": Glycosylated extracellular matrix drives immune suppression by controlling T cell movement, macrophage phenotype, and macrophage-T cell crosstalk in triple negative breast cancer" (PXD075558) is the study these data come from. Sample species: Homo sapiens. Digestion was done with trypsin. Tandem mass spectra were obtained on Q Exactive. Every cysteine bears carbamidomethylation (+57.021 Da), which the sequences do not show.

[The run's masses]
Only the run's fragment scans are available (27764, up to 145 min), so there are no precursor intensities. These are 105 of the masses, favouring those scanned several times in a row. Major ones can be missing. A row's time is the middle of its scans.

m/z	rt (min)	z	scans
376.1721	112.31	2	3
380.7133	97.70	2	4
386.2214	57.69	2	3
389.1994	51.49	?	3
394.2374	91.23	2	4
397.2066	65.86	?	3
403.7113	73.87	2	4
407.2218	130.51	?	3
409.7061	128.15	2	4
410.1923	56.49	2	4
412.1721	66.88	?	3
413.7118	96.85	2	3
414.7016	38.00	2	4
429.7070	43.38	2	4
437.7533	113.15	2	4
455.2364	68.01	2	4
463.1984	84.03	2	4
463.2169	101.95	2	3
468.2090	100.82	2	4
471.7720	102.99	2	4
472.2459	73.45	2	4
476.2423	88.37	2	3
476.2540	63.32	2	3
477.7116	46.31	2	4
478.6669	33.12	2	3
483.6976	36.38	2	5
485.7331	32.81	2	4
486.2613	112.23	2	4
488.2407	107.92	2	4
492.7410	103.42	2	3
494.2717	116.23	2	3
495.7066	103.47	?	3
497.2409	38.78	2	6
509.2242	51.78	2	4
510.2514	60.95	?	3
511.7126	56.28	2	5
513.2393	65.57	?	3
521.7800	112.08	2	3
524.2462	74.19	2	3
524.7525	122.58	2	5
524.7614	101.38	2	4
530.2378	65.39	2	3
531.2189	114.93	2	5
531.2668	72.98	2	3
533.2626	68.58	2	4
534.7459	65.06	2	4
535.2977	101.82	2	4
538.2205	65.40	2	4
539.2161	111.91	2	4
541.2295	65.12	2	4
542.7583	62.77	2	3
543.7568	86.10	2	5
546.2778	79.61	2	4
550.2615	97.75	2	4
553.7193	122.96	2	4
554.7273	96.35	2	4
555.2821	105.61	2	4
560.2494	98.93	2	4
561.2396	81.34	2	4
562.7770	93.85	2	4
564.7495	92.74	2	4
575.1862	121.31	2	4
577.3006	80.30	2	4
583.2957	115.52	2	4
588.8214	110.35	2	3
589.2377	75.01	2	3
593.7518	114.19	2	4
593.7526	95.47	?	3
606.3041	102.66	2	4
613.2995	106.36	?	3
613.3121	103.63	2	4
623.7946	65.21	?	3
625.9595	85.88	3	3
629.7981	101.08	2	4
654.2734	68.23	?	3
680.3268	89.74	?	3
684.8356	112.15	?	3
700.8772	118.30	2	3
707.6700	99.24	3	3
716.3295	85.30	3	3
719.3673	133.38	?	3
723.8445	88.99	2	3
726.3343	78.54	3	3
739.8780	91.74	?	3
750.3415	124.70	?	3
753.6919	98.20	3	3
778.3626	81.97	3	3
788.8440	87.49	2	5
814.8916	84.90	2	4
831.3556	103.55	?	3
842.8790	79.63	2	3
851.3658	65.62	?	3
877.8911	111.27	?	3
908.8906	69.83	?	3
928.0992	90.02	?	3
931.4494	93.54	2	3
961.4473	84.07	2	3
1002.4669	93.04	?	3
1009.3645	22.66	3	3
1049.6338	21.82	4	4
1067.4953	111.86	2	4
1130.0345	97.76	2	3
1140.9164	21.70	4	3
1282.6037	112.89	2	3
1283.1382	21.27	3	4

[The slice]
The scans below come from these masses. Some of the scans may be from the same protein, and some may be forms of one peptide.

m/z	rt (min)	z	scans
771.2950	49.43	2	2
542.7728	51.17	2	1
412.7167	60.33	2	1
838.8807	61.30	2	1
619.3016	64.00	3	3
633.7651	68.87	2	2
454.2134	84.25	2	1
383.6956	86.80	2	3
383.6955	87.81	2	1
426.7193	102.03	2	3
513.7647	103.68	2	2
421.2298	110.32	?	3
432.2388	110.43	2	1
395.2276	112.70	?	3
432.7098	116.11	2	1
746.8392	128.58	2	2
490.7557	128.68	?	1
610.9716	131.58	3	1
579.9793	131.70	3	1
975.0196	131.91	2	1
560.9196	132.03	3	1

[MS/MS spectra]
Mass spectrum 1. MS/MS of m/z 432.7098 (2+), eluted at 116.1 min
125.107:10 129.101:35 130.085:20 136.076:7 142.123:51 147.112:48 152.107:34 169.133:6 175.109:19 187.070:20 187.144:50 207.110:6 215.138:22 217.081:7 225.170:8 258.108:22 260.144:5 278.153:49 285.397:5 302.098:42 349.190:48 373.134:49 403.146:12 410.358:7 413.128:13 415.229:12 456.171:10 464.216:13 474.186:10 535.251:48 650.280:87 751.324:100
Suggested sequence: LTDADAMK
Conf.: 0.99
Marked peaks: 147.11 = y1, 278.15 = y2, 349.19 = y3, 464.22 = y4, 535.25 = y5, 650.28 = y6, 751.32 = y7, 215.14 = b2, 129.10 = y1-18, 130.09 = y1-17, 260.14 = y2-18, 187.14 = a2, 187.07 = internal DA, 217.08 = internal TD, 258.11 = internal ADA, 302.10 = internal DAD, 373.13 = internal DADA, 403.15 = internal TDAD

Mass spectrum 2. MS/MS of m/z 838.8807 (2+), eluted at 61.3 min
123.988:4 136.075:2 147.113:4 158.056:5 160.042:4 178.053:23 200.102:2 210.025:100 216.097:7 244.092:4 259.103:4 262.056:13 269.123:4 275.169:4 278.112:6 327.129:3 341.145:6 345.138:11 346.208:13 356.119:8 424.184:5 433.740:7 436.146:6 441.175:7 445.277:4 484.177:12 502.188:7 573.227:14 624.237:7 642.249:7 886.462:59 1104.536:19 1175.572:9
Suggested sequence: [Carbamyl]-NTDQASMPENTVAQK
Conf.: 0.85
Alternatives: something else (0.15)
Marked peaks: 147.11 = y1, 275.17 = y2, 346.21 = y3, 445.28 = y4, 886.46 = y8, 1104.54 = y10, 1175.57 = y11, 158.06 = b1, 259.10 = b2, 502.19 = b4, 573.23 = b5, 356.12 = b3-18, 484.18 = b4-18, 642.25 = b6-18, 200.10 = internal QA, 216.10 = internal NT, 244.09 = internal DQ, 327.13 = internal TDQ-18, 341.15 = internal PEN, 345.14 = internal TDQ

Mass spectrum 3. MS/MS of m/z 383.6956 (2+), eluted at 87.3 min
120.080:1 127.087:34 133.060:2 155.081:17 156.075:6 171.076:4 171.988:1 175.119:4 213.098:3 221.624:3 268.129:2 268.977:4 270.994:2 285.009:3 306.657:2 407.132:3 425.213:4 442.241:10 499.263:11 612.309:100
Suggested sequence: GPP[Oxidation]GPP[Oxidation]GR
Conf.: 0.70
Alternatives: something else (0.30)
Marked peaks: 175.12 = y1, 442.24 = y4, 221.62 = y4(2+), 499.26 = y5, 612.31 = y6, 306.66 = y6(2+), 155.08 = b2, 268.13 = b3, 425.21 = y4-17, 127.09 = a2, 171.08 = internal P[Oxidation]G

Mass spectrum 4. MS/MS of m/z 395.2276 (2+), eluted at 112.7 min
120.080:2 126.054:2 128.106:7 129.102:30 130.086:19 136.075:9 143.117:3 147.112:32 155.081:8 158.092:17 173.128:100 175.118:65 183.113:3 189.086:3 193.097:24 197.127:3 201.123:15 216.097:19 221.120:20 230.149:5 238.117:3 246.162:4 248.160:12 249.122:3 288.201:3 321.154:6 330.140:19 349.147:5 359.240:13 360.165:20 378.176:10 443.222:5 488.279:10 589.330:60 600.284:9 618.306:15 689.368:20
Suggested sequence: SITEALR
Conf.: 0.95
Marked peaks: 175.12 = y1, 288.20 = y2, 359.24 = y3, 488.28 = y4, 589.33 = y5, 201.12 = b2, 158.09 = y1-17, 183.11 = b2-18, 173.13 = a2

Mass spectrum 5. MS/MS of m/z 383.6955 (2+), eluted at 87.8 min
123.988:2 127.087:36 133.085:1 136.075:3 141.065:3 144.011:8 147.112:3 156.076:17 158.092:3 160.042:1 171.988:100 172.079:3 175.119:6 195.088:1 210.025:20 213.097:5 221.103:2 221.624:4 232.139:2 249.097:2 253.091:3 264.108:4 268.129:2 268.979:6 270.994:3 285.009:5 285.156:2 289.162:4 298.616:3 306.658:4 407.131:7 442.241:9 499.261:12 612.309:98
Suggested sequence: GPP[Oxidation]GPP[Oxidation]GR
Conf.: 0.65
Alternatives: something else (0.35)
Marked peaks: 175.12 = y1, 232.14 = y2, 442.24 = y4, 221.62 = y4(2+), 499.26 = y5, 612.31 = y6, 306.66 = y6(2+), 268.13 = b3, 158.09 = y1-17, 127.09 = a2

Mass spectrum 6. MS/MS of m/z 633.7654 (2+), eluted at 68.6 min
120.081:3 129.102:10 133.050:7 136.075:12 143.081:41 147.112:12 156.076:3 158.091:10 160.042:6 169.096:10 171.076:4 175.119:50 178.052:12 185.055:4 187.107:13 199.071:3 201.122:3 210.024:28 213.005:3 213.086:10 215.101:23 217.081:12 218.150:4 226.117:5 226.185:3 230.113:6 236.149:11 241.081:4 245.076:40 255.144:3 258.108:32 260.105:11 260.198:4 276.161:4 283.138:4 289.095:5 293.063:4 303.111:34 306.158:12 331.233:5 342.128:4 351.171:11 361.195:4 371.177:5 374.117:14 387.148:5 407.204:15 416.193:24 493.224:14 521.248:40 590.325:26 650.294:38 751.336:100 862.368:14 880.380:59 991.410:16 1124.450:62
Suggested sequence: [Carbamyl]-VDEETENTMR
Conf.: 0.85
Alternatives: something else (0.15)
Marked peaks: 175.12 = y1, 306.16 = y2, 407.20 = y3, 521.25 = y4, 650.29 = y5, 751.34 = y6, 880.38 = y7, 1124.45 = y9, 143.08 = b1, 258.11 = b2, 387.15 = b3, 158.09 = y1-17, 862.37 = y7-18, 991.41 = y8-18, 230.11 = a2, 217.08 = internal DE-28, 245.08 = internal DE, 374.12 = internal DEE

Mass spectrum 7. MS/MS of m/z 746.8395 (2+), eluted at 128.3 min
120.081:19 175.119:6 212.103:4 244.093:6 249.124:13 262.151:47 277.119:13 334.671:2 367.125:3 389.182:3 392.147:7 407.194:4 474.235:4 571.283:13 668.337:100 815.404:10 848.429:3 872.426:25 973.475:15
Suggested sequence: FEN[Deamidated]QTGFPPPDSR
Conf.: 0.90
Marked peaks: 175.12 = y1, 262.15 = y2, 474.24 = y4, 571.28 = y5, 668.34 = y6, 334.67 = y6(2+), 815.40 = y7, 872.43 = y8, 973.48 = y9, 277.12 = b2, 392.15 = b3, 249.12 = a2, 244.09 = internal N[Deamidated]Q, 407.19 = internal PPPD, 120.08 = F immonium

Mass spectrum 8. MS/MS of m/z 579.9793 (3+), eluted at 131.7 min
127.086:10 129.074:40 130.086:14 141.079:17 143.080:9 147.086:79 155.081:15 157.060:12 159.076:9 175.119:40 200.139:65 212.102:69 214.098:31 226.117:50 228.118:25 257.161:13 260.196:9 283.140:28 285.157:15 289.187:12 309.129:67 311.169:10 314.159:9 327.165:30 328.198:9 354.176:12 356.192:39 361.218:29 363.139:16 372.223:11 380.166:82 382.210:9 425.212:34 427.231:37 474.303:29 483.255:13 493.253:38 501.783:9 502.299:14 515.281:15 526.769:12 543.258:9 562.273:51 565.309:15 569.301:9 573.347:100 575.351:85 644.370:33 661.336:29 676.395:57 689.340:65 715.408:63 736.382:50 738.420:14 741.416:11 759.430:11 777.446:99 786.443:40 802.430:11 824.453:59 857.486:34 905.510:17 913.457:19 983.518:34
Suggested sequence: [Carbamyl]-QHALSVGPQTTTLSVR
Conf.: 0.90
Marked peaks: 175.12 = y1, 361.22 = y3, 474.30 = y4, 575.35 = y5, 676.40 = y6, 777.45 = y7, 905.51 = y8, 501.78 = y9(2+), 715.41 = y14(2+), 309.13 = b2, 380.17 = b3, 493.25 = b4, 736.38 = b7, 257.16 = y2-17, 759.43 = y7-18, 363.14 = b3-17, 562.27 = b5-18, 661.34 = b6-18, 283.14 = internal GPQ, 327.17 = internal PQT, 382.21 = internal VGPQ

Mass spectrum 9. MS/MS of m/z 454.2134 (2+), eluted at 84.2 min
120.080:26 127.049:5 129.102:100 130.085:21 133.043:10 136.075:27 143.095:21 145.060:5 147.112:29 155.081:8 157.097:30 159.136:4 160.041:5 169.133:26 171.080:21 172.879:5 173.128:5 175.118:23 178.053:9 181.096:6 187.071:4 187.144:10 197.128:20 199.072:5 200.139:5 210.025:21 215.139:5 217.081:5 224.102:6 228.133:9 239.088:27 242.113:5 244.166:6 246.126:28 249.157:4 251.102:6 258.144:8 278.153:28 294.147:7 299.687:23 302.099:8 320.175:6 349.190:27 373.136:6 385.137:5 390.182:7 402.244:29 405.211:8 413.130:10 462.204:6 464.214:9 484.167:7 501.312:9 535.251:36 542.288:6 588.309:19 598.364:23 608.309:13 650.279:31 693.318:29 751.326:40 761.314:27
Relative to scan 1, the neutral mass is about 43.01 Da heavier. Recurring here: that scan's y1, y2, y3, y4, y5, y6 and y7. Moved by the same mass: scan 1's b2 to 258.14.
Suggested sequence: [Carbamyl]-LTDADAMK
Conf.: 0.85
Alternatives: something else (0.15)
Marked peaks: 147.11 = y1, 278.15 = y2, 349.19 = y3, 464.21 = y4, 535.25 = y5, 650.28 = y6, 751.33 = y7, 157.10 = b1, 258.14 = b2, 761.31 = b7, 130.09 = y1-17, 224.10 = y4-17(2+), 129.10 = a1, 302.10 = internal DAD, 373.14 = internal DADA

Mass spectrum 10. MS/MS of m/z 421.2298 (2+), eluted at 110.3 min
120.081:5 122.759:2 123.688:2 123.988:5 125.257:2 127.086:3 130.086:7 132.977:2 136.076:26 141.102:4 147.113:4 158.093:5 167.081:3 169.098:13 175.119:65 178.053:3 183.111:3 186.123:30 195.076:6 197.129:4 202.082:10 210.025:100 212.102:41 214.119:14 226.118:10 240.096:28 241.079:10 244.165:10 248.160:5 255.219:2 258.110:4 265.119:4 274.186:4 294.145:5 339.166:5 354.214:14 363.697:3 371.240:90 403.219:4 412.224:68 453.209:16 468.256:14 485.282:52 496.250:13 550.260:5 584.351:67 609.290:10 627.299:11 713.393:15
Suggested sequence: QEVNPVR
Conf.: 0.99
Marked peaks: 175.12 = y1, 274.19 = y2, 371.24 = y3, 485.28 = y4, 584.35 = y5, 713.39 = y6, 258.11 = b2, 158.09 = y1-17, 354.21 = y3-17, 468.26 = y4-17, 240.10 = b2-18, 241.08 = b2-17, 339.17 = b3-18, 453.21 = b4-18, 550.26 = b5-18, 412.22 = prec-18(2+), 186.12 = internal VN-28, 197.13 = internal PV, 212.10 = internal NP, 214.12 = internal VN

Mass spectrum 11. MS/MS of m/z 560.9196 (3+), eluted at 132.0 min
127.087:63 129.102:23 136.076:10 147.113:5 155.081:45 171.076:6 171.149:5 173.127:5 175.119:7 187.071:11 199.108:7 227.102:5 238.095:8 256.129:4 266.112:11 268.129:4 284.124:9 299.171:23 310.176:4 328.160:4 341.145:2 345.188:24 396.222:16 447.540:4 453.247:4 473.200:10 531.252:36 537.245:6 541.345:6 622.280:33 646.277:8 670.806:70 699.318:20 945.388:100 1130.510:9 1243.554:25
Suggested sequence: GPEGPP[Oxidation]GKP[Oxidation]GEDGEP[Oxidation]GR
Conf.: 0.75
Alternatives: something else (0.25)
Marked peaks: 175.12 = y1, 345.19 = y3, 531.25 = y5, 646.28 = y6, 945.39 = y9, 473.20 = y9(2+), 537.25 = y10(2+), 1130.51 = y11, 1243.55 = y12, 622.28 = y12(2+), 670.81 = y13(2+), 699.32 = y14(2+), 155.08 = b2, 284.12 = b3, 341.15 = b4, 328.16 = y3-17, 266.11 = b3-18, 127.09 = a2, 256.13 = a3, 171.08 = internal P[Oxidation]G, 187.07 = internal EG, 199.11 = internal PE-28, 227.10 = internal PE, 268.13 = internal GPP[Oxidation], 299.17 = internal P[Oxidation]GK, 396.22 = internal PP[Oxidation]GK

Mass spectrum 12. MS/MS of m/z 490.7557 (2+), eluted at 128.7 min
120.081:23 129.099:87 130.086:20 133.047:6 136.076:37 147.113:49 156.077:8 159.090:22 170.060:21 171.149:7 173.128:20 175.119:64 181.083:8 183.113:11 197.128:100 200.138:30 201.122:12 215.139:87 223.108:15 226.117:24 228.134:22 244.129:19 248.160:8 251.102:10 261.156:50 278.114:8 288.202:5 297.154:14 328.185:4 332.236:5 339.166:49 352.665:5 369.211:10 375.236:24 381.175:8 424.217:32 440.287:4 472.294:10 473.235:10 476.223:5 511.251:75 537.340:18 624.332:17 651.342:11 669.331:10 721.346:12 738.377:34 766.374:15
Suggested sequence: ELNLSYNK
Conf.: 0.98
Marked peaks: 147.11 = y1, 261.16 = y2, 424.22 = y3, 511.25 = y4, 624.33 = y5, 738.38 = y6, 130.09 = y1-17, 244.13 = y2-17, 721.35 = y6-17, 339.17 = b3-18, 215.14 = a2, 173.13 = internal LS-28, 183.11 = internal LS-18, 200.14 = internal LN-28, 201.12 = internal LS, 223.11 = internal SY-28, 228.13 = internal LN, 251.10 = internal SY, 278.11 = internal YN, 136.08 = Y immonium

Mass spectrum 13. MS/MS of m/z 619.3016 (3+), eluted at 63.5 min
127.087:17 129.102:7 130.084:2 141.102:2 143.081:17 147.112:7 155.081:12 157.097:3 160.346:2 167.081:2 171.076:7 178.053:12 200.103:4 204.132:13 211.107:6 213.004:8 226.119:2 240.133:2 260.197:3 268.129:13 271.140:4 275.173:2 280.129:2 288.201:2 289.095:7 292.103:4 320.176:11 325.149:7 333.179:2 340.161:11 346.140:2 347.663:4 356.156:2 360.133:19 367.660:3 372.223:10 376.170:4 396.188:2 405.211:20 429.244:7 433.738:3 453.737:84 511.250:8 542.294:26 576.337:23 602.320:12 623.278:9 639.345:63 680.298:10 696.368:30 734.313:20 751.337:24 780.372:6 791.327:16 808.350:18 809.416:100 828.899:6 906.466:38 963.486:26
Suggested sequence: VGPP[Oxidation]GSNGNPGPP[Oxidation]GPPGPSGK
Conf.: 0.50
Alternatives: VGPPGSNGNP[Oxidation]GPP[Oxidation]GPPGPSGK (0.20); something else (0.30)
Marked peaks, assuming the first: 147.11 = y1, 204.13 = y2, 542.29 = y6, 639.35 = y7, 320.18 = y7(2+), 696.37 = y8, 809.42 = y9, 405.21 = y9(2+), 906.47 = y10, 453.74 = y10(2+), 963.49 = y11, 157.10 = b2, 511.25 = b6, 130.08 = y1-17, 129.10 = a2, 127.09 = internal GP-28, 143.08 = internal P[Oxidation]G-28, 155.08 = internal GP, 171.08 = internal P[Oxidation]G, 211.11 = internal PP[Oxidation], 268.13 = internal GPP[Oxidation], 325.15 = internal GPP[Oxidation]G, 396.19 = internal PGPSG

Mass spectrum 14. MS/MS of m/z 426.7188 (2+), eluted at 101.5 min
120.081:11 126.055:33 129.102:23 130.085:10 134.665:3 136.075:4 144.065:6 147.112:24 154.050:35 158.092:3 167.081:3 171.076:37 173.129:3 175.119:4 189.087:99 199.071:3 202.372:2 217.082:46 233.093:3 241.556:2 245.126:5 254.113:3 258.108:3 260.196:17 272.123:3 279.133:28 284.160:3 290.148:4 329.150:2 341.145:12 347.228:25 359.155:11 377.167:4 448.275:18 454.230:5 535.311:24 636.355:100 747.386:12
Suggested sequence: SETSTSLK
Conf.: 0.99
Marked peaks: 147.11 = y1, 260.20 = y2, 347.23 = y3, 448.28 = y4, 535.31 = y5, 636.36 = y6, 217.08 = b2, 129.10 = y1-18, 130.09 = y1-17, 747.39 = y7-18, 199.07 = b2-18, 189.09 = a2, 377.17 = internal TSTS

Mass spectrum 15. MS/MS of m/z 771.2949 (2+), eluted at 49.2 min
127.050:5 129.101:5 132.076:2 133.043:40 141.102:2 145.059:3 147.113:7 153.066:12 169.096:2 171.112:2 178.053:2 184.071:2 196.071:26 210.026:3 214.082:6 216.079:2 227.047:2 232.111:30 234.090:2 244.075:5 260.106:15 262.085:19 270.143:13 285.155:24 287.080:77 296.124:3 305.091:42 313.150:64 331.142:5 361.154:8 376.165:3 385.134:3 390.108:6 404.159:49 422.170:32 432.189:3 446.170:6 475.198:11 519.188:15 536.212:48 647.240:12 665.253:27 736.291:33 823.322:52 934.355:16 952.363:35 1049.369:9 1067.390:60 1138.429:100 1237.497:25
Suggested sequence: [Carbamyl]-TCVADESAENCDK
Conf.: 0.90
Marked peaks: 147.11 = y1, 422.17 = y3, 536.21 = y4, 665.25 = y5, 736.29 = y6, 823.32 = y7, 952.36 = y8, 1067.39 = y9, 1138.43 = y10, 1237.50 = y11, 145.06 = b1, 305.09 = b2, 404.16 = b3, 475.20 = b4, 129.10 = y1-18, 519.19 = y4-17, 647.24 = y5-18, 934.36 = y8-18, 287.08 = b2-18, 376.17 = a3, 171.11 = internal VA, 232.11 = internal CV-28, 260.11 = internal CV, 331.14 = internal CVA, 390.11 = internal NCD, 446.17 = internal CVAD, 133.04 = C(cam) immonium

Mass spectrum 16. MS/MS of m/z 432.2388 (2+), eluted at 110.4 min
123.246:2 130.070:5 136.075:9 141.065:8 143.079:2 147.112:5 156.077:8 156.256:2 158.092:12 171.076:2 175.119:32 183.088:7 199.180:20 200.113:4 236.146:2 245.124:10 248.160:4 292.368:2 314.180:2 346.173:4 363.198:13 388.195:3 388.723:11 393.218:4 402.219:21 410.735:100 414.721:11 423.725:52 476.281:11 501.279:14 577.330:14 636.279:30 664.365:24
Suggested sequence: [Carbamyl]-RSTITSR
Conf.: 0.90
Marked peaks: 175.12 = y1, 363.20 = y3, 476.28 = y4, 577.33 = y5, 664.37 = y6, 200.11 = b1, 388.20 = b3, 501.28 = b4, 158.09 = y1-17, 245.12 = y2-17, 346.17 = y3-17, 423.73 = prec-17(2+)

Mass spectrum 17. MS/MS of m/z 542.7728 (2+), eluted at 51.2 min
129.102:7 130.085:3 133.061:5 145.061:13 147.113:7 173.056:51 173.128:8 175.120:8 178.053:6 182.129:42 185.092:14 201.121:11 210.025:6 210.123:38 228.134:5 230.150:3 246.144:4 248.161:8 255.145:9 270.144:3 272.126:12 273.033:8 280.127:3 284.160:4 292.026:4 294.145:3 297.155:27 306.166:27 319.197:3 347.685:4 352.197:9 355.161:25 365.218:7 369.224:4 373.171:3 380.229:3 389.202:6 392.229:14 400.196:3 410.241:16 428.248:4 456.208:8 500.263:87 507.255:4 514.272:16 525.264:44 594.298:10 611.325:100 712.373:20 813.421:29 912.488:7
Suggested sequence: [Carbamyl]-EVTTPPNQR
Conf.: 0.90
Marked peaks: 175.12 = y1, 514.27 = y4, 611.33 = y5, 306.17 = y5(2+), 712.37 = y6, 813.42 = y7, 912.49 = y8, 173.06 = b1, 272.13 = b2, 373.17 = b3, 400.20 = y3-17, 594.30 = y5-17, 347.69 = y6-18(2+), 355.16 = b3-18, 456.21 = b4-18, 145.06 = a1, 173.13 = internal VT-28, 201.12 = internal VT

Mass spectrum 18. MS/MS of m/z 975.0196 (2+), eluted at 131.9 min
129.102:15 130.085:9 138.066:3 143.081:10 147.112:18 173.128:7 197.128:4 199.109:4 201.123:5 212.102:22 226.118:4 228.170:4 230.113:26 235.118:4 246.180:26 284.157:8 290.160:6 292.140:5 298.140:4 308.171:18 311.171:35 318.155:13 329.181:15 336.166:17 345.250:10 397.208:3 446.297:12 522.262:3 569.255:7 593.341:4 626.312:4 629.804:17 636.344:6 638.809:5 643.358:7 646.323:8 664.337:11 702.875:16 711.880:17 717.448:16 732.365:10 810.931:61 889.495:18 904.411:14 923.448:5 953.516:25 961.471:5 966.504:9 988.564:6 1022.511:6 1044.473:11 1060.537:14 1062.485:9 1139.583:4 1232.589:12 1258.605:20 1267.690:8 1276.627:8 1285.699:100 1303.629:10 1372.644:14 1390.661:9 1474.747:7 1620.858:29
Suggested sequence: [Carbamyl]-VSVPTHPEAVGDASLTVVK
Conf.: 0.80
Alternatives: something else (0.20)
Marked peaks: 147.11 = y1, 246.18 = y2, 345.25 = y3, 446.30 = y4, 717.45 = y7, 889.50 = y9, 988.56 = y10, 1285.70 = y13, 643.36 = y13(2+), 711.88 = y14(2+), 1620.86 = y16, 810.93 = y16(2+), 143.08 = b1, 230.11 = b2, 329.18 = b3, 664.34 = b6, 961.47 = b9, 1060.54 = b10, 1232.59 = b12, 1303.63 = b13, 1390.66 = b14, 129.10 = y1-18, 130.09 = y1-17, 228.17 = y2-18, 1267.69 = y13-18, 702.88 = y14-18(2+), 212.10 = b2-18, 311.17 = b3-18, 646.32 = b6-18, 1372.64 = b14-18, 636.34 = a6, 966.50 = prec-17(2+), 173.13 = internal SL-28, 197.13 = internal VP, 199.11 = internal PT, 201.12 = internal SL, 235.12 = internal HP, 298.14 = internal PEA, 318.16 = internal PTH-18, 336.17 = internal PTH, 397.21 = internal PEAV, 569.26 = internal PEAVGD

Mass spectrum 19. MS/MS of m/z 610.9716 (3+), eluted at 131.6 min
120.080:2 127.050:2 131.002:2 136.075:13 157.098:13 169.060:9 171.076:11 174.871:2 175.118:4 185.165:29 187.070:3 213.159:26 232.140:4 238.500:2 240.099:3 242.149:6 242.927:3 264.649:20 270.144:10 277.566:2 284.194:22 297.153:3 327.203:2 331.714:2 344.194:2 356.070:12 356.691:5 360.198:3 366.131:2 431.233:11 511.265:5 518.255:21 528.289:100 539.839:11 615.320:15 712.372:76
Suggested sequence: LVALYSDGEGNPSPAQGR
Conf.: 0.99
Marked peaks: 175.12 = y1, 232.14 = y2, 360.20 = y3, 431.23 = y4, 528.29 = y5, 264.65 = y5(2+), 615.32 = y6, 712.37 = y7, 356.69 = y7(2+), 213.16 = b2, 284.19 = b3, 511.27 = y5-17, 185.17 = a2, 169.06 = internal GE-18, 187.07 = internal GE, 297.15 = internal PAQ, 366.13 = internal YSD, 136.08 = Y immonium

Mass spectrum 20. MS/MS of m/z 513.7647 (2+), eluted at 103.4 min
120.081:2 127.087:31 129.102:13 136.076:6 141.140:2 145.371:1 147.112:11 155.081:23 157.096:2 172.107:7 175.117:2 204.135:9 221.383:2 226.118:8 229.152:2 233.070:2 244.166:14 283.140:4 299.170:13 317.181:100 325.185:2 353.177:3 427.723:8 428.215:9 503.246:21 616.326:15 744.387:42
Suggested sequence: GPQGALGEP[Oxidation]GK
Conf.: 0.90
Marked peaks: 147.11 = y1, 204.14 = y2, 317.18 = y3, 503.25 = y5, 616.33 = y6, 744.39 = y8, 155.08 = b2, 283.14 = b3, 129.10 = y1-18, 299.17 = y3-18, 428.22 = y4-18, 427.72 = y9-18(2+), 127.09 = a2, 226.12 = internal PQ

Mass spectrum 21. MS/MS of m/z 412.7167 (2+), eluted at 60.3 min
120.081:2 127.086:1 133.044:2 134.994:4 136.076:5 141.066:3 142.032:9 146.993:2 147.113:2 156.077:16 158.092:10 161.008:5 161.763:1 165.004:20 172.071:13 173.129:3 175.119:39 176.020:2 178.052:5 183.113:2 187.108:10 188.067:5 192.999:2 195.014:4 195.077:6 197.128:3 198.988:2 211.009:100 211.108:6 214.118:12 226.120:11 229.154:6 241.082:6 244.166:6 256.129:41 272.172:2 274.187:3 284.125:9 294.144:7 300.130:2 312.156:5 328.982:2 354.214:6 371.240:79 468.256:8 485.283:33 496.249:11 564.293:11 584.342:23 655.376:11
Against scan 10, this peptide measures about 17.03 Da lighter. Shared peaks include scan 10's y1, y2, y3 and y4. Shifted by that mass: scan 10's b2 to 241.08.
Suggested sequence: [Gln->pyro-Glu]-QEVNPVR
Conf.: 0.98
Marked peaks: 175.12 = y1, 274.19 = y2, 371.24 = y3, 485.28 = y4, 241.08 = b2, 158.09 = y1-17, 354.21 = y3-17, 468.26 = y4-17, 312.16 = a3

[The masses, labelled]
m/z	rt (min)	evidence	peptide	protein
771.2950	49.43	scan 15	[Carbamyl]-TCVADESAENCDK	ALB
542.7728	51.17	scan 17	[Carbamyl]-EVTTPPNQR	COL12A1
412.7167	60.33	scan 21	[Gln->pyro-Glu]-QEVNPVR	VCAN
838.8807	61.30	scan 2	[Carbamyl]-NTDQASMPENTVAQK	MYH10
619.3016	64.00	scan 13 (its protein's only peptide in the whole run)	VGPP[Oxidation]GSNGNPGPP[Oxidation]GPPGPSGK (only a guess)	COL2A1, if the peptide is right (rests on one peptide)
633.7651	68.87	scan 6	[Carbamyl]-VDEETENTMR	COL12A1
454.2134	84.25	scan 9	[Carbamyl]-LTDADAMK	ATP5F1A
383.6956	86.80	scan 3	GPP[Oxidation]GPP[Oxidation]GR (uncertain)	COL12A1 (or a close relative), if the peptide is right
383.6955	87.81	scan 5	GPP[Oxidation]GPP[Oxidation]GR (uncertain)	COL12A1 (or a close relative), if the peptide is right
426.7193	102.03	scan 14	SETSTSLK	COL12A1
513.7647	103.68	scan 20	GPQGALGEP[Oxidation]GK	COL6A2
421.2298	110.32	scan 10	QEVNPVR	VCAN
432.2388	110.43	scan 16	[Carbamyl]-RSTITSR	H2BC13 (or a close relative)
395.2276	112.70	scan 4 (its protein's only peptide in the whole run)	SITEALR	OFD1 (rests on one peptide)
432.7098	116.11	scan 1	LTDADAMK	ATP5F1A
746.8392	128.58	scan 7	FEN[Deamidated]QTGFPPPDSR	VCAN
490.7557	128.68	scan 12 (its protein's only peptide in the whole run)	ELNLSYNK	CNTRL (rests on one peptide)
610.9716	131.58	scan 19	LVALYSDGEGNPSPAQGR	COL12A1
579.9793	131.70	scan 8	[Carbamyl]-QHALSVGPQTTTLSVR	COL12A1
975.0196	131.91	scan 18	[Carbamyl]-VSVPTHPEAVGDASLTVVK (uncertain)	VCAN, if the peptide is right
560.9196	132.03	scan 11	GPEGPP[Oxidation]GKP[Oxidation]GEDGEP[Oxidation]GR (uncertain)	COL5A2, if the peptide is right

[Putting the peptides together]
- Scans 6, 8, 14, 17 and 19: 5 peptides of Collagen alpha-1(XII) chain (COL12A1, Q99715). These scans cover residues 377-392, 767-775, 1004-1013, 1615-1622 and 2004-2021 of its 3063 residues. Scans 3 and 5 may belong here too.
- Scans 7, 10 and 21: 2 peptides of Versican core protein (VCAN, P13611). These scans cover residues 328-340 and 2101-2107 of its 3396 residues. Scan 18 may belong here too.